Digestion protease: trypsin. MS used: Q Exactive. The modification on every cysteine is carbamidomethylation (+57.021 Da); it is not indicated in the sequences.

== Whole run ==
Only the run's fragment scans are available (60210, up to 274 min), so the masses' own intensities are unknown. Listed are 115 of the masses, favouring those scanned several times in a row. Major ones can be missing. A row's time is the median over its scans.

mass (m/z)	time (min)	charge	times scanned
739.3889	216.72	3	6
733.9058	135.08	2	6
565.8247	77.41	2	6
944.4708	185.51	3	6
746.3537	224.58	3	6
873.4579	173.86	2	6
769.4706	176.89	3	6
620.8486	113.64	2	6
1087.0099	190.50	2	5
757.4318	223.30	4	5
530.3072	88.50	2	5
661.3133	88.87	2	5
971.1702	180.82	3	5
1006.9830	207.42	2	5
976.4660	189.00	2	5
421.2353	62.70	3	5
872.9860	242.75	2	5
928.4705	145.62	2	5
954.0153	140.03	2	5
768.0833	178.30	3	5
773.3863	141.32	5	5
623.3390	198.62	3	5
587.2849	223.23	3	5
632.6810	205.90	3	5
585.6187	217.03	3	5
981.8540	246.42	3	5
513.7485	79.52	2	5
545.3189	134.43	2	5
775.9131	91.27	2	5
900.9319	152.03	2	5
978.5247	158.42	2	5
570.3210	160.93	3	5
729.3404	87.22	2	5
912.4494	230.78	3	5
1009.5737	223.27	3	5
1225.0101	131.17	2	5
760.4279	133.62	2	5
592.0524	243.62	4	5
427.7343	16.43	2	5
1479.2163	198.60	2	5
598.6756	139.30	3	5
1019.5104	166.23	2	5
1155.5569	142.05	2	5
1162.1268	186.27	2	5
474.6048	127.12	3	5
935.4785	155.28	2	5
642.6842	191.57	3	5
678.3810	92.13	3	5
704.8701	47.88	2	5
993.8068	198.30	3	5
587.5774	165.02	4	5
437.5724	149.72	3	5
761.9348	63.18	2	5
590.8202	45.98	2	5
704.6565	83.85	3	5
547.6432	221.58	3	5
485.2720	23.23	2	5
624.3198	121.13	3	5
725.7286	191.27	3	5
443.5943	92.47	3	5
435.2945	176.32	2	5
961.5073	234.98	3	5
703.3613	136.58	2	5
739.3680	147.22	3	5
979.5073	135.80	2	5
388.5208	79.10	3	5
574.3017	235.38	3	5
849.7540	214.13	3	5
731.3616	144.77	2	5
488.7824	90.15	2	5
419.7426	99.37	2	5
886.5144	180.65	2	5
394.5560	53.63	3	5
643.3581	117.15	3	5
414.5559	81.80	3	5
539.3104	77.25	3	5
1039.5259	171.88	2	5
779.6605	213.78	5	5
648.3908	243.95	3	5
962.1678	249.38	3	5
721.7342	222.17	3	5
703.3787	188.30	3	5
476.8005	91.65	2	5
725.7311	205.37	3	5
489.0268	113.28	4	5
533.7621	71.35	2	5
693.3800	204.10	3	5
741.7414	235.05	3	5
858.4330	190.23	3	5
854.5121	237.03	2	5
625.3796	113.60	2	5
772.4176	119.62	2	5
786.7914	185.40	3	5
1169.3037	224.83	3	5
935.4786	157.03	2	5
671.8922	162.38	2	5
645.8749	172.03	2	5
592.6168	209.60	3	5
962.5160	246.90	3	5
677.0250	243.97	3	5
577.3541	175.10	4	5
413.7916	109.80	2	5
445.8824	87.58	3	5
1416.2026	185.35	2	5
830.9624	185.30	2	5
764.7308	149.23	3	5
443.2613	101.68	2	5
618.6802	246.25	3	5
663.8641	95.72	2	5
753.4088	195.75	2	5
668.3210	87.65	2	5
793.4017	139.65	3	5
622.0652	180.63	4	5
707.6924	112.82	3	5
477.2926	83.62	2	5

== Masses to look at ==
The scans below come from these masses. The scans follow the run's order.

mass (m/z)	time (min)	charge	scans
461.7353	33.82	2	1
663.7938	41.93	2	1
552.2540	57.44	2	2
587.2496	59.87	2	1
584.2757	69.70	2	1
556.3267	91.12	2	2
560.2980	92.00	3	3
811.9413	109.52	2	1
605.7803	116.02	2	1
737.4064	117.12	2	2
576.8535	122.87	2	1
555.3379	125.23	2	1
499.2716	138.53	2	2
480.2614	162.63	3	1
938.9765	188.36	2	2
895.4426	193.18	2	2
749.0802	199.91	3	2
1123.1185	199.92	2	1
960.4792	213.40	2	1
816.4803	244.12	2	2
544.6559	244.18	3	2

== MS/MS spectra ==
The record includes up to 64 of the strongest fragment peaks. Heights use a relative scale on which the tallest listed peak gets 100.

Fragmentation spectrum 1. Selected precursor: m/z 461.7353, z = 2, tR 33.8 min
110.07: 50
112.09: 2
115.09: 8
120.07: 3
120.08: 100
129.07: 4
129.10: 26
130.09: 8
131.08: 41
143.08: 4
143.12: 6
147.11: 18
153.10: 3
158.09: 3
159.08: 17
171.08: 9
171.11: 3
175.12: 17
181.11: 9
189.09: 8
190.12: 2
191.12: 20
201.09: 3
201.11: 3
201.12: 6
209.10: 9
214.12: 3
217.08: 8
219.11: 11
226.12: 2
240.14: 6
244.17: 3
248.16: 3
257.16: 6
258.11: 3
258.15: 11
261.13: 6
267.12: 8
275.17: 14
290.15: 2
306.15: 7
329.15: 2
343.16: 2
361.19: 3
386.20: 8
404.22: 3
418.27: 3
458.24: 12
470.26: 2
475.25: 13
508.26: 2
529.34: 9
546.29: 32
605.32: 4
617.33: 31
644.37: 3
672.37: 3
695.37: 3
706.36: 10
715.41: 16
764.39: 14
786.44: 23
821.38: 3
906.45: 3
Sequence: SAFAAAEQK (very high)
Fragment assignments:
147.11,y1
275.17,y2
404.22,y3
475.25,y4
546.29,y5
617.33,y6
764.39,y7
159.08,b2
306.15,b3
129.10,y1-H2O
130.09,y1-NH3
257.16,y2-H2O
258.15,y2-NH3
386.20,y3-H2O
131.08,a2
115.09,internal AA-CO
143.08,internal AA
191.12,internal AF-CO
201.09,internal AE
214.12,internal AAA
219.11,internal AF
258.11,internal EQ
290.15,internal AFA
329.15,internal AEQ
343.16,internal AAAE
361.19,internal AFAA
120.08,F immonium

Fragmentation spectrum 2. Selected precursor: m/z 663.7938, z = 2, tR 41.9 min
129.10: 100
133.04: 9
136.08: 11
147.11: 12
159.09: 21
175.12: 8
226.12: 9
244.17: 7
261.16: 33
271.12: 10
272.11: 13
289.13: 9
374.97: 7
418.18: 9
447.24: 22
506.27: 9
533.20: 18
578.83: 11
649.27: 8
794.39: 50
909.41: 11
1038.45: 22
Sequence: CKEDPSYWNK (very high)
Fragment assignments:
147.11,y1
261.16,y2
447.24,y3
794.39,y6
909.41,y7
1038.45,y8
289.13,b2
418.18,b3
533.20,b4
129.10,y1-H2O
271.12,b2-H2O
272.11,b2-NH3
133.04,a1
136.08,Y immonium
159.09,W immonium

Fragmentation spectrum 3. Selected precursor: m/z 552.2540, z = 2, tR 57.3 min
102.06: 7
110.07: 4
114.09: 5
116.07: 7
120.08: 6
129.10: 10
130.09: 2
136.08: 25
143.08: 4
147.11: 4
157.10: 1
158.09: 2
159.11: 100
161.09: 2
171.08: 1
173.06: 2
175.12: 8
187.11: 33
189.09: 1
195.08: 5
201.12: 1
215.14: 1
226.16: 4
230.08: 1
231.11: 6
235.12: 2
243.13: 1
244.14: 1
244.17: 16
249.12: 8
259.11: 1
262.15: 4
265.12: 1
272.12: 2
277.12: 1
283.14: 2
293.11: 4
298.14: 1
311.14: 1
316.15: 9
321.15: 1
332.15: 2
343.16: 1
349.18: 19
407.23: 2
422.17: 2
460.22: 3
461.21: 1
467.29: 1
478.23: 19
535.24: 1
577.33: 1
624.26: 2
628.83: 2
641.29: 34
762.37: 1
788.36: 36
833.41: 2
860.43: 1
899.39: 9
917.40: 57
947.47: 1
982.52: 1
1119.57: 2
Sequence: SVEFYESSR (very high)
Fragment assignments:
175.12,y1
262.15,y2
349.18,y3
478.23,y4
641.29,y5
321.15,y5++
788.36,y6
917.40,y7
187.11,b2
316.15,b3
158.09,y1-NH3
244.14,y2-H2O
332.15,y3-NH3
460.22,y4-H2O
624.26,y5-NH3
899.39,y7-H2O
298.14,b3-H2O
159.11,a2
249.12,internal EF-CO
259.11,internal EF-H2O
265.12,internal YE-CO
277.12,internal EF
283.14,internal FY-CO
293.11,internal YE
311.14,internal FY
102.06,E immonium
120.08,F immonium
136.08,Y immonium

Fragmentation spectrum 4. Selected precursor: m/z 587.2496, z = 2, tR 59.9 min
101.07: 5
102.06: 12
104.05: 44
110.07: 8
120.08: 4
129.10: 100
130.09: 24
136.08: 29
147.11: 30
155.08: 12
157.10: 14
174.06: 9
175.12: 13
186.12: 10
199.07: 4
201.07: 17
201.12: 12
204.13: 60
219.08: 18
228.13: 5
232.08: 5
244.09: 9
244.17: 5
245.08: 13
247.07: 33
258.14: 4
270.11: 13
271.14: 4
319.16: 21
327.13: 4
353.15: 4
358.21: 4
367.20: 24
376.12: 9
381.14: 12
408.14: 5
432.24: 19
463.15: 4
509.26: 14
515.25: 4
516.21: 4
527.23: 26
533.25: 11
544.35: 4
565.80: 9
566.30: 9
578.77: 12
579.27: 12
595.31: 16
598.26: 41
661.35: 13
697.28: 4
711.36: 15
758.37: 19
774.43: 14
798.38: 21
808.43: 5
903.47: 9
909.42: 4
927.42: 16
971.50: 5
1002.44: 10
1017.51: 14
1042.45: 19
Sequence: MDESIACYGK (very high)
Fragment assignments:
147.11,y1
204.13,y2
367.20,y3
527.23,y4
598.26,y5
711.36,y6
798.38,y7
927.42,y8
1042.45,y9
247.07,b2
376.12,b3
463.15,b4
129.10,y1-H2O
130.09,y1-NH3
186.12,y2-H2O
909.42,y8-H2O
219.08,a2
201.12,internal SI
232.08,internal AC
245.08,internal DE
102.06,E immonium
104.05,M immonium
136.08,Y immonium

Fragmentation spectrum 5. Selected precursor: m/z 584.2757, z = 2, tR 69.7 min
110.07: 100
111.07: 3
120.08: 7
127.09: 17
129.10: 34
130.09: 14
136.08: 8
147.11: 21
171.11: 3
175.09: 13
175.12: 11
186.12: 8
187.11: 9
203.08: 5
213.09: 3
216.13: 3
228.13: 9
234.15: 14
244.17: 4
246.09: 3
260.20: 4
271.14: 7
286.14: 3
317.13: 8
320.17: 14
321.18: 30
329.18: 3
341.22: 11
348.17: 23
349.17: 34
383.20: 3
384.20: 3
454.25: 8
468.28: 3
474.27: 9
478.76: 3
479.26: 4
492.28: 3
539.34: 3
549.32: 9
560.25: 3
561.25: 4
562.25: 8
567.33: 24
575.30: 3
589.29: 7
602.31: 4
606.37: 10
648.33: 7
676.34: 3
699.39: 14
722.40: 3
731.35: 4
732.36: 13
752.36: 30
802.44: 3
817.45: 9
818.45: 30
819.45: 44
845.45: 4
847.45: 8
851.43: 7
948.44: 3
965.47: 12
Sequence: AMNVYDEAVR (very high)
Fragment assignments:
175.12,y1
474.27,y4
589.29,y5
752.36,y6
851.43,y7
965.47,y8
203.08,b2
317.13,b3
948.44,y8-NH3
561.25,b5-H2O
175.09,a2
136.08,Y immonium

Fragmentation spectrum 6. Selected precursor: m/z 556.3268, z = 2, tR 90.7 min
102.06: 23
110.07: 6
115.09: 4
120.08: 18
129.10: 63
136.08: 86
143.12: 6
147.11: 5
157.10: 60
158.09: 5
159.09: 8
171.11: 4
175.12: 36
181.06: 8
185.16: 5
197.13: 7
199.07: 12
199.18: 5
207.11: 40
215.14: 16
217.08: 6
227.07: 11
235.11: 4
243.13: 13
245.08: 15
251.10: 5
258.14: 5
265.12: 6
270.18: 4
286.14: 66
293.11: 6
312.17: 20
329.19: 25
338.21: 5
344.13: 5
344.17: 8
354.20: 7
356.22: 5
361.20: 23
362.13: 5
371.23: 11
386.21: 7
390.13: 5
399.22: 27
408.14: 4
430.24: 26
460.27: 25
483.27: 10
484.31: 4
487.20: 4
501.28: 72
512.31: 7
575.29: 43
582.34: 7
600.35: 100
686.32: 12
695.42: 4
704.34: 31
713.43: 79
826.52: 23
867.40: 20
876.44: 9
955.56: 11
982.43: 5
Sequence: none found

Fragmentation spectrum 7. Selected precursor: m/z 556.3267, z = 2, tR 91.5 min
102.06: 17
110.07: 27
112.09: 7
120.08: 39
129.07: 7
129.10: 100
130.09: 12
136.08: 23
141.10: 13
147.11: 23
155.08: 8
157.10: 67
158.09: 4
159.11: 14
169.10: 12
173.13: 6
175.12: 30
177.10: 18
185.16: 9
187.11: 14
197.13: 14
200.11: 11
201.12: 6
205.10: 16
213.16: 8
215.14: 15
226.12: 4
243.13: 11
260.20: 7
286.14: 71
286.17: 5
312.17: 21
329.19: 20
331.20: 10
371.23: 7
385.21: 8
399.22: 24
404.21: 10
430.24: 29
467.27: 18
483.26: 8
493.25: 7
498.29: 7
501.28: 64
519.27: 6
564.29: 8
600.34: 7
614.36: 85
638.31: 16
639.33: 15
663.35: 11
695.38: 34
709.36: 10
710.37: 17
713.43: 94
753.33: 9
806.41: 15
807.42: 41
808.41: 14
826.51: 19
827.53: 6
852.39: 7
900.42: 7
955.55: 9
Sequence: no confident match

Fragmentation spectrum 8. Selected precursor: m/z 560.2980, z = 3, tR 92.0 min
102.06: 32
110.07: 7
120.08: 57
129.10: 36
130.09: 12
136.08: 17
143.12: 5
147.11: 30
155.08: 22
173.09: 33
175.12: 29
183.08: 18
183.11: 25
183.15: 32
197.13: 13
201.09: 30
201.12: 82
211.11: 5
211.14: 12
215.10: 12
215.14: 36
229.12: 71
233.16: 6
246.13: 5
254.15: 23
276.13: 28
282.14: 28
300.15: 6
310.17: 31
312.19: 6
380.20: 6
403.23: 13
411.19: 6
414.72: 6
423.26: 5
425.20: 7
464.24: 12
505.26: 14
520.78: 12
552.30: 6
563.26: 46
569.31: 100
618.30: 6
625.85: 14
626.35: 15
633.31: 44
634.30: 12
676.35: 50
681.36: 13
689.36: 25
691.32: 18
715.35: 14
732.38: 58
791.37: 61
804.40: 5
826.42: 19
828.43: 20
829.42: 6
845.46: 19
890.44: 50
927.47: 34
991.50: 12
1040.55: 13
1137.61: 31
Sequence: EAVELPLTHHELYK (very high)
Fragment assignments:
147.11,y1
310.17,y2
423.26,y3
552.30,y4
689.36,y5
826.42,y6
927.47,y7
464.24,y7++
1040.55,y8
520.78,y8++
1137.61,y9
569.31,y9++
625.85,y10++
201.09,b2
300.15,b3
129.10,y1-H2O
130.09,y1-NH3
681.36,y11-H2O++
183.08,b2-H2O
282.14,b3-H2O
411.19,b4-H2O
676.35,b12-H2O++
102.06,a1
173.09,a2
312.19,internal PLT
715.35,internal PLTHHE
110.07,H immonium
136.08,Y immonium
626.35,y10++ 13C
Likely co-fragmented peptide: EVVDLCLDR, charge 2, m/z 559.78; its peaks: y1 175.12, b2 229.12, y3 403.23, y4 563.26, y6 791.37, y7 890.44

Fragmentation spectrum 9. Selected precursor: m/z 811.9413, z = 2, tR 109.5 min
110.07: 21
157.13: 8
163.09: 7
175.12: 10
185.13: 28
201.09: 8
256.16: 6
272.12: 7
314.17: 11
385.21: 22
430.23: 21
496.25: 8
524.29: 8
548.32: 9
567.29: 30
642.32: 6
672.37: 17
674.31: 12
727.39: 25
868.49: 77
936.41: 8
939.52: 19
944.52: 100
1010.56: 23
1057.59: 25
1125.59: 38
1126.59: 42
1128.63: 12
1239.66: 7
Sequence: LAEAIDAAPVPLSGE[+14.0157]R (moderate)
Fragment assignments:
175.12,y1
672.37,y6
868.49,y8
939.52,y9
1010.56,y10
1125.59,y11
185.13,b2
314.17,b3
385.21,b4
157.13,a2
201.09,internal AE
272.12,internal AEA

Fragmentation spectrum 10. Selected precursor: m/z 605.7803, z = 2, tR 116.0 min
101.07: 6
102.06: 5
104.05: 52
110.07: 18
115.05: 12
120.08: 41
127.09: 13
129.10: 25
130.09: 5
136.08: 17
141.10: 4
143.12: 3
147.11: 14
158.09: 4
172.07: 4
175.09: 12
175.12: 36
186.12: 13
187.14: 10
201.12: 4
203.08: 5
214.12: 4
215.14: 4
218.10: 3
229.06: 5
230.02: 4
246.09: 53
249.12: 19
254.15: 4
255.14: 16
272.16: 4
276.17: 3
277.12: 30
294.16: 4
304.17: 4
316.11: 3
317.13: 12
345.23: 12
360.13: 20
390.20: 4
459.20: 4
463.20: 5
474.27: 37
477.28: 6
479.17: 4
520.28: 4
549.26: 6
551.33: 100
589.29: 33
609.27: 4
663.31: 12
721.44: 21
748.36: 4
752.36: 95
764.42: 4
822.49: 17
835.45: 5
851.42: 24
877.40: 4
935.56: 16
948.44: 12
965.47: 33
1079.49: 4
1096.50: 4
Against scan 5, the neutral mass is about 43.01 Da heavier. Recurring here: that scan's y1, y4, y5, y6, y7 and y8. Shifted by that mass: scan 5's b2 to 246.09, b3 to 360.13.
Sequence: [+43.0058]-AMNVYDEAVR (high)
Fragment assignments:
175.12,y1
345.23,y3
474.27,y4
589.29,y5
752.36,y6
851.42,y7
965.47,y8
1096.50,y9
115.05,b1
246.09,b2
360.13,b3
459.20,b4
158.09,y1-NH3
948.44,y8-NH3
1079.49,y9-NH3
218.10,a2
186.12,internal NV-CO
214.12,internal NV
316.11,internal DEA
102.06,E immonium
104.05,M immonium
136.08,Y immonium

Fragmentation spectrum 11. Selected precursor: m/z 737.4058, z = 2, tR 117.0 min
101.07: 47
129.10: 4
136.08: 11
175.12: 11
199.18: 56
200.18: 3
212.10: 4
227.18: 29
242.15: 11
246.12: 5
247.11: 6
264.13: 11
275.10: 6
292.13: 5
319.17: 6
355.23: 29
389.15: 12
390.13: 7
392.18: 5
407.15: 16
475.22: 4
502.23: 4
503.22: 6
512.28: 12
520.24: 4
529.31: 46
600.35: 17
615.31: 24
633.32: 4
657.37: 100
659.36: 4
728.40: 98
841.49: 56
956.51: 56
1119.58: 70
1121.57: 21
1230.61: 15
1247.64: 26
Sequence: LIQYDLAGAPLGSR (very high)
Fragment assignments:
175.12,y1
319.17,y3
529.31,y5
600.35,y6
657.37,y7
728.40,y8
841.49,y9
956.51,y10
1119.58,y11
1247.64,y12
227.18,b2
355.23,b3
633.32,b5
512.28,y5-NH3
1230.61,y12-NH3
615.31,b5-H2O
199.18,a2
242.15,internal IQ
264.13,internal QY-CO
292.13,internal QY
392.18,internal YDL
407.15,internal QYD
520.24,internal IQYD
101.07,Q immonium
136.08,Y immonium

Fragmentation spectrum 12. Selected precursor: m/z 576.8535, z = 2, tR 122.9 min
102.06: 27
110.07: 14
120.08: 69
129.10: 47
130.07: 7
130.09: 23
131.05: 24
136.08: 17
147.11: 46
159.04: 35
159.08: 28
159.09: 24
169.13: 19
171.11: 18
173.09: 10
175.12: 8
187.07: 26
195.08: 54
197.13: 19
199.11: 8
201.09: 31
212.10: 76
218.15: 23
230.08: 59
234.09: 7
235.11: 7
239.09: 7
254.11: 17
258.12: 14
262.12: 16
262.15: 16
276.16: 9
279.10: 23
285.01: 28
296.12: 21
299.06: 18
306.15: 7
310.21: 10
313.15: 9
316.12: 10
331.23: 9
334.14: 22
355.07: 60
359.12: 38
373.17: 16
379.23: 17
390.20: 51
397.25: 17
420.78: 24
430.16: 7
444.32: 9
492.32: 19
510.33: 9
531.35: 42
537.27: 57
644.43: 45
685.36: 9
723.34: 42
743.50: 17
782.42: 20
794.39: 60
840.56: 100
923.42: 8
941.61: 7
Sequence: NPTPVLSILAK (very high)
Fragment assignments:
147.11,y1
218.15,y2
331.23,y3
444.32,y4
531.35,y5
644.43,y6
743.50,y7
840.56,y8
420.78,y8++
941.61,y9
212.10,b2
313.15,b3
129.10,y1-H2O
130.09,y1-NH3
195.08,b2-NH3
296.12,b3-NH3
310.21,internal PVL
397.25,internal PVLS
510.33,internal PVLSI

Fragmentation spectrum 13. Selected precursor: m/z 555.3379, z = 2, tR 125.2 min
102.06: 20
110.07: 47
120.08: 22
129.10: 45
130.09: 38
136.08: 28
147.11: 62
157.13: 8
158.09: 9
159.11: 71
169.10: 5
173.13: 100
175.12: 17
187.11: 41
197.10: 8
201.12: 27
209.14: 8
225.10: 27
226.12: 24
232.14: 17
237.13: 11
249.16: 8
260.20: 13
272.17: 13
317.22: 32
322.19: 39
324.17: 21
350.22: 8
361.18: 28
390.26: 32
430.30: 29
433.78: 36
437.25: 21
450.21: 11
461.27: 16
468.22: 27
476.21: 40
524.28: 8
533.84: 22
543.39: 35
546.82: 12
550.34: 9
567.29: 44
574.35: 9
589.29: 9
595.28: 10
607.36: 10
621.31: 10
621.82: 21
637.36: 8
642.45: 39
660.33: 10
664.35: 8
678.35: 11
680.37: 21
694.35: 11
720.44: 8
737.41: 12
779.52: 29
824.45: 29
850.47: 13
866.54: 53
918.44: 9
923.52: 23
Sequence: [+43.0058]-SISHVIIGLK (high)
Fragment assignments:
147.11,y1
260.20,y2
317.22,y3
430.30,y4
543.39,y5
642.45,y6
779.52,y7
390.26,y7++
866.54,y8
433.78,y8++
468.22,b4
567.29,b5
680.37,b6
850.47,b8
129.10,y1-H2O
130.09,y1-NH3
226.12,b2-H2O
450.21,b4-H2O
546.82,precursor-NH3++
173.13,internal IS-CO
197.10,internal SH-CO
201.12,internal IS
209.14,internal HV-CO
225.10,internal SH
237.13,internal HV
324.17,internal SHV
350.22,internal HVI
437.25,internal ISHV
110.07,H immonium

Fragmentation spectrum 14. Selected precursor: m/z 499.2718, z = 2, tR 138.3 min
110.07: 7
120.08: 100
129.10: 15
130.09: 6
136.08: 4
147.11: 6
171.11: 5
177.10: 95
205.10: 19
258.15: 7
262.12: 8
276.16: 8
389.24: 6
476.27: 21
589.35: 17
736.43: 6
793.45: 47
Sequence: GFGFLSLEK (very high)
Fragment assignments:
147.11,y1
276.16,y2
389.24,y3
476.27,y4
589.35,y5
736.43,y6
793.45,y7
205.10,b2
262.12,b3
129.10,y1-H2O
130.09,y1-NH3
258.15,y2-H2O
177.10,a2
120.08,F immonium

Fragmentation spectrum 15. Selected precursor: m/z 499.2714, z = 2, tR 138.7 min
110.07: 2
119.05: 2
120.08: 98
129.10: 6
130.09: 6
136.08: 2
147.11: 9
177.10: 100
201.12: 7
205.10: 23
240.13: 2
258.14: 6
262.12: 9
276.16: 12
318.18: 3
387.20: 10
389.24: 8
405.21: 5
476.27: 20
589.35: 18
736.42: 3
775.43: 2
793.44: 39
Same precursor as scan 14 and at about the same time. Shared peaks include scan 14's b3, y1, y2, y3, y4, y5, y6 and y7.
Sequence: GFGFLSLEK (very high)
Fragment assignments:
147.11,y1
276.16,y2
389.24,y3
476.27,y4
589.35,y5
736.42,y6
793.44,y7
205.10,b2
262.12,b3
129.10,y1-H2O
130.09,y1-NH3
258.14,y2-H2O
775.43,y7-H2O
177.10,a2
201.12,internal LS
318.18,internal GFL
405.21,internal GFLS
120.08,F immonium

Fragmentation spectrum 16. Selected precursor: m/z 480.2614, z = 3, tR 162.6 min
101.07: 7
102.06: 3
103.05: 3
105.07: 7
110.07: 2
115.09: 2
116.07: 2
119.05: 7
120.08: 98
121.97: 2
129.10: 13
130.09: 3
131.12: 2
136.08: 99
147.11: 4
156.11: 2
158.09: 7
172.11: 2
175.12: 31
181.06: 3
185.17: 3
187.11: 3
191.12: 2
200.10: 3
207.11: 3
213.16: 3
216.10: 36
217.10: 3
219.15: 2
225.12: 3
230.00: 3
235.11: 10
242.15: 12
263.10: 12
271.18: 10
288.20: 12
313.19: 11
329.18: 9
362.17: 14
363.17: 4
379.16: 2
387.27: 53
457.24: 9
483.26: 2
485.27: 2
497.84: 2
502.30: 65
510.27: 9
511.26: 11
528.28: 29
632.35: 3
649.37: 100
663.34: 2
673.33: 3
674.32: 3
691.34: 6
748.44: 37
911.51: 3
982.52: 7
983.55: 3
Sequence: SQIQAYVFDVIR (very high)
Fragment assignments:
175.12,y1
288.20,y2
387.27,y3
502.30,y4
649.37,y5
748.44,y6
911.51,y7
982.52,y8
216.10,b2
329.18,b3
457.24,b4
528.28,b5
691.34,b6
158.09,y1-NH3
271.18,y2-NH3
485.27,y4-NH3
632.35,y5-NH3
483.26,y8-NH3++
510.27,b5-H2O
511.26,b5-NH3
673.33,b6-H2O
674.32,b6-NH3
663.34,a6
172.11,internal QA-CO
185.17,internal VI-CO
200.10,internal QA
207.11,internal AY-CO
213.16,internal VI
235.11,internal AY
242.15,internal QI
263.10,internal FD
313.19,internal IQA
362.17,internal VFD
363.17,internal QAY
101.07,Q immonium
120.08,F immonium
136.08,Y immonium

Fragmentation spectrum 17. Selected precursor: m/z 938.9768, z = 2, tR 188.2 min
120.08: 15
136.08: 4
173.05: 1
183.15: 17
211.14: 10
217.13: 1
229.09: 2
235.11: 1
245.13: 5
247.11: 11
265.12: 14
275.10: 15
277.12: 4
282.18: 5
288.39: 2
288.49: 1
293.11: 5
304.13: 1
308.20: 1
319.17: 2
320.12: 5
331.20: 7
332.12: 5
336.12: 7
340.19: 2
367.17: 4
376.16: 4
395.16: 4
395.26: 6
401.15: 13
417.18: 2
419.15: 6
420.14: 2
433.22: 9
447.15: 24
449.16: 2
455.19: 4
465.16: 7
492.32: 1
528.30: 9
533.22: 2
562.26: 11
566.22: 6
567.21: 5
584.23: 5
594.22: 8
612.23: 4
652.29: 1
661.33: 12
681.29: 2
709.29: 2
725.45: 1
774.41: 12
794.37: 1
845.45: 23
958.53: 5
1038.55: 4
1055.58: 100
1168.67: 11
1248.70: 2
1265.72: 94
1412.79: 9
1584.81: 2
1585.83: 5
Sequence: EYGDFPLPIALVENSGR (very high)
Fragment assignments:
319.17,y3
433.22,y4
562.26,y5
661.33,y6
774.41,y7
845.45,y8
958.53,y9
1055.58,y10
528.30,y10++
1168.67,y11
1265.72,y12
1412.79,y13
293.11,b2
465.16,b4
612.23,b5
709.29,b6
1038.55,y10-NH3
1248.70,y12-NH3
275.10,b2-H2O
332.12,b3-H2O
447.15,b4-H2O
594.22,b5-H2O
265.12,a2
584.23,a5
681.29,a6
173.05,internal GD
183.15,internal PL-CO
211.14,internal PL
217.13,internal FP-CO
245.13,internal FP
282.18,internal PIA
308.20,internal PLP
320.12,internal GDF
336.12,internal YGD
395.26,internal LPIA
417.18,internal GDFP
492.32,internal PLPIA
120.08,F immonium
136.08,Y immonium

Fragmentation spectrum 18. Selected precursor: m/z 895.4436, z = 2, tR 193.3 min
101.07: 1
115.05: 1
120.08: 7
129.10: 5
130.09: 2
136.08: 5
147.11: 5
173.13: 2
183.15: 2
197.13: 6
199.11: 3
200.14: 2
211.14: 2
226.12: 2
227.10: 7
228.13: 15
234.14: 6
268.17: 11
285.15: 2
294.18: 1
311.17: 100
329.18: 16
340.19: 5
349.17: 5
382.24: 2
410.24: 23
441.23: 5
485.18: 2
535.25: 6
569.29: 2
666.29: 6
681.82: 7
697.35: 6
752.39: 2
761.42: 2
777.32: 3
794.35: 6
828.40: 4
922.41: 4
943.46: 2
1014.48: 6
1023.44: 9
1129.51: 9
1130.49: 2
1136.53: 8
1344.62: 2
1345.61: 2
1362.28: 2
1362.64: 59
Sequence: NLTVPELTQQM[+15.9949]WDAK (low) or NLTVPELTQQMW[+15.9949]DAK (low)
Fragment assignments, assuming the first:
147.11,y1
666.29,y5
794.35,y6
922.41,y7
1023.44,y8
1136.53,y9
1362.64,y11
681.82,y11++
228.13,b2
329.18,b3
129.10,y1-H2O
130.09,y1-NH3
777.32,y6-NH3
1344.62,y11-H2O
1345.61,y11-NH3
311.17,b3-H2O
410.24,b4-H2O
200.14,a2
197.13,internal VP
199.11,internal PE-CO
227.10,internal PE
340.19,internal PEL
441.23,internal PELT
569.29,internal PELTQ
697.35,internal PELTQQ
101.07,Q immonium

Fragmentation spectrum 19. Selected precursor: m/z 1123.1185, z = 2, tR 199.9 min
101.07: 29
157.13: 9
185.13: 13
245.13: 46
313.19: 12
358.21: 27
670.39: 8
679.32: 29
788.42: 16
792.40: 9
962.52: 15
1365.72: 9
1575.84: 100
Sequence: ALQPFLPIFQQGLISGSAETK (high)
Fragment assignments:
679.32,y7
792.40,y8
962.52,y10
1365.72,y13
1575.84,y15
788.42,y15++
185.13,b2
313.19,b3
670.39,b6
157.13,a2
245.13,internal PF
358.21,internal PFL
101.07,Q immonium

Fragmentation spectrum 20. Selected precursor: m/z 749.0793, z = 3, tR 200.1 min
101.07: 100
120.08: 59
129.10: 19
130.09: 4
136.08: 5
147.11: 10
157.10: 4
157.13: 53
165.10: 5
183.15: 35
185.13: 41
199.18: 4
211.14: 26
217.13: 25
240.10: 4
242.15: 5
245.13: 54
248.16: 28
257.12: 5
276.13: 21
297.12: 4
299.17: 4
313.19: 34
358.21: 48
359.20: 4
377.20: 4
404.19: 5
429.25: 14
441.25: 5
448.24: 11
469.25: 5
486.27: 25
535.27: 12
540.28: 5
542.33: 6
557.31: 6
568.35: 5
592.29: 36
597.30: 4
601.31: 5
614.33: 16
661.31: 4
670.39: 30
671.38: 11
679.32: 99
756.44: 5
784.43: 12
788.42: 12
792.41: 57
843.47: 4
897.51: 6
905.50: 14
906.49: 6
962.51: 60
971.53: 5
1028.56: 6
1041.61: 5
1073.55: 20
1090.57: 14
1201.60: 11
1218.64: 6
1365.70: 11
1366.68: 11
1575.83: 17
Same neutral mass as scan 19, in a different charge state and at about the same time. Recurring here: that scan's b3, b6, y7, y8, y10, y13, y15 and y15++.
Sequence: ALQPFLPIFQQGLISGSAETK (very high)
Fragment assignments:
147.11,y1
248.16,y2
377.20,y3
448.24,y4
535.27,y5
592.29,y6
679.32,y7
792.41,y8
905.50,y9
962.51,y10
1090.57,y11
1218.64,y12
1365.70,y13
1575.83,y15
788.42,y15++
185.13,b2
313.19,b3
557.31,b5
670.39,b6
129.10,y1-H2O
130.09,y1-NH3
661.31,y7-H2O
1073.55,y11-NH3
1201.60,y12-NH3
540.28,b5-NH3
157.13,a2
183.15,internal LP-CO
211.14,internal LP
217.13,internal PF-CO
242.15,internal LQ
245.13,internal PF
257.12,internal QQ
276.13,internal FQ
299.17,internal QGL
358.21,internal PFL
404.19,internal FQQ
486.27,internal LQPF
568.35,internal PFLPI
614.33,internal PIFQQ
101.07,Q immonium
120.08,F immonium

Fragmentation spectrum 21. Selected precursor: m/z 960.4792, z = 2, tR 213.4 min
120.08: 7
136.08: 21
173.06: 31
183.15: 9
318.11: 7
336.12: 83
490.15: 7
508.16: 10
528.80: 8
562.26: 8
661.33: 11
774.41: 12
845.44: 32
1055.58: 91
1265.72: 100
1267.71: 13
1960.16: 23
Compared with scan 17, this peptide measures about 43.00 Da heavier. The peaks in common include scan 17's y5, y6, y7, y8, y10 and y12. Shifted by that mass: that scan's b2 to 336.12, b4 to 508.16.
Sequence: [+43.0058]-EYGDFPLPIALVENSGR (high)
Fragment assignments:
562.26,y5
661.33,y6
774.41,y7
845.44,y8
1055.58,y10
1265.72,y12
173.06,b1
336.12,b2
508.16,b4
318.11,b2-H2O
490.15,b4-H2O
120.08,F immonium
136.08,Y immonium

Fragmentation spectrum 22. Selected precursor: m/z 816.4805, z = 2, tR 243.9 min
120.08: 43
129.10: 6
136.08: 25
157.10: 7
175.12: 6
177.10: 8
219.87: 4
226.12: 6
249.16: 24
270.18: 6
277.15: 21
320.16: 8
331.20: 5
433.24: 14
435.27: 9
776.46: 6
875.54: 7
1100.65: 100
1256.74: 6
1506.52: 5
Sequence: YLVGVPQVLLDFIR (very high)
Fragment assignments:
175.12,y1
435.27,y3
776.46,y6
875.54,y7
1100.65,y9
1256.74,y11
277.15,b2
433.24,b4
249.16,a2
129.10,internal VG-CO
157.10,internal VG
226.12,internal PQ
270.18,internal LVG
120.08,F immonium
136.08,Y immonium

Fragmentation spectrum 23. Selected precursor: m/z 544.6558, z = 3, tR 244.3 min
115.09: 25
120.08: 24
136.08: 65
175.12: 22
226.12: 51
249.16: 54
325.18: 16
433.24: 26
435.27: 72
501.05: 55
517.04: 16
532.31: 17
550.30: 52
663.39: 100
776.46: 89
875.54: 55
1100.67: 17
Same neutral mass as scan 22, at another charge and at about the same time. Recurring here: scan 22's b4, y1, y3, y6, y7 and y9.
Sequence: YLVGVPQVLLDFIR (very high)
Fragment assignments:
175.12,y1
435.27,y3
550.30,y4
663.39,y5
776.46,y6
875.54,y7
1100.67,y9
433.24,b4
532.31,b5
249.16,a2
226.12,internal PQ
325.18,internal VPQ
120.08,F immonium
136.08,Y immonium

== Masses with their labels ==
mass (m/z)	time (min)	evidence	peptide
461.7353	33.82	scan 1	SAFAAAEQK
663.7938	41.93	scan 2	CKEDPSYWNK
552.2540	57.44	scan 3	SVEFYESSR
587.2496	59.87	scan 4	MDESIACYGK
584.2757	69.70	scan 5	AMNVYDEAVR
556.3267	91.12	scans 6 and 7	no label
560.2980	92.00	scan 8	EAVELPLTHHELYK
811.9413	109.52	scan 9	LAEAIDAAPVPLSGE[+14.0157]R (uncertain)
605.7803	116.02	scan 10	[+43.0058]-AMNVYDEAVR
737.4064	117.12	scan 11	LIQYDLAGAPLGSR
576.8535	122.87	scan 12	NPTPVLSILAK
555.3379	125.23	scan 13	[+43.0058]-SISHVIIGLK
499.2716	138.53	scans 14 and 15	GFGFLSLEK
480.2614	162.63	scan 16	SQIQAYVFDVIR
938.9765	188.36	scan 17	EYGDFPLPIALVENSGR
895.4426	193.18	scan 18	NLTVPELTQQM[+15.9949]WDAK (site uncertain)
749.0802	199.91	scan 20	ALQPFLPIFQQGLISGSAETK
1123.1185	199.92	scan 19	ALQPFLPIFQQGLISGSAETK
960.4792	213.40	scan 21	[+43.0058]-EYGDFPLPIALVENSGR
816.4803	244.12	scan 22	YLVGVPQVLLDFIR
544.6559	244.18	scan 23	YLVGVPQVLLDFIR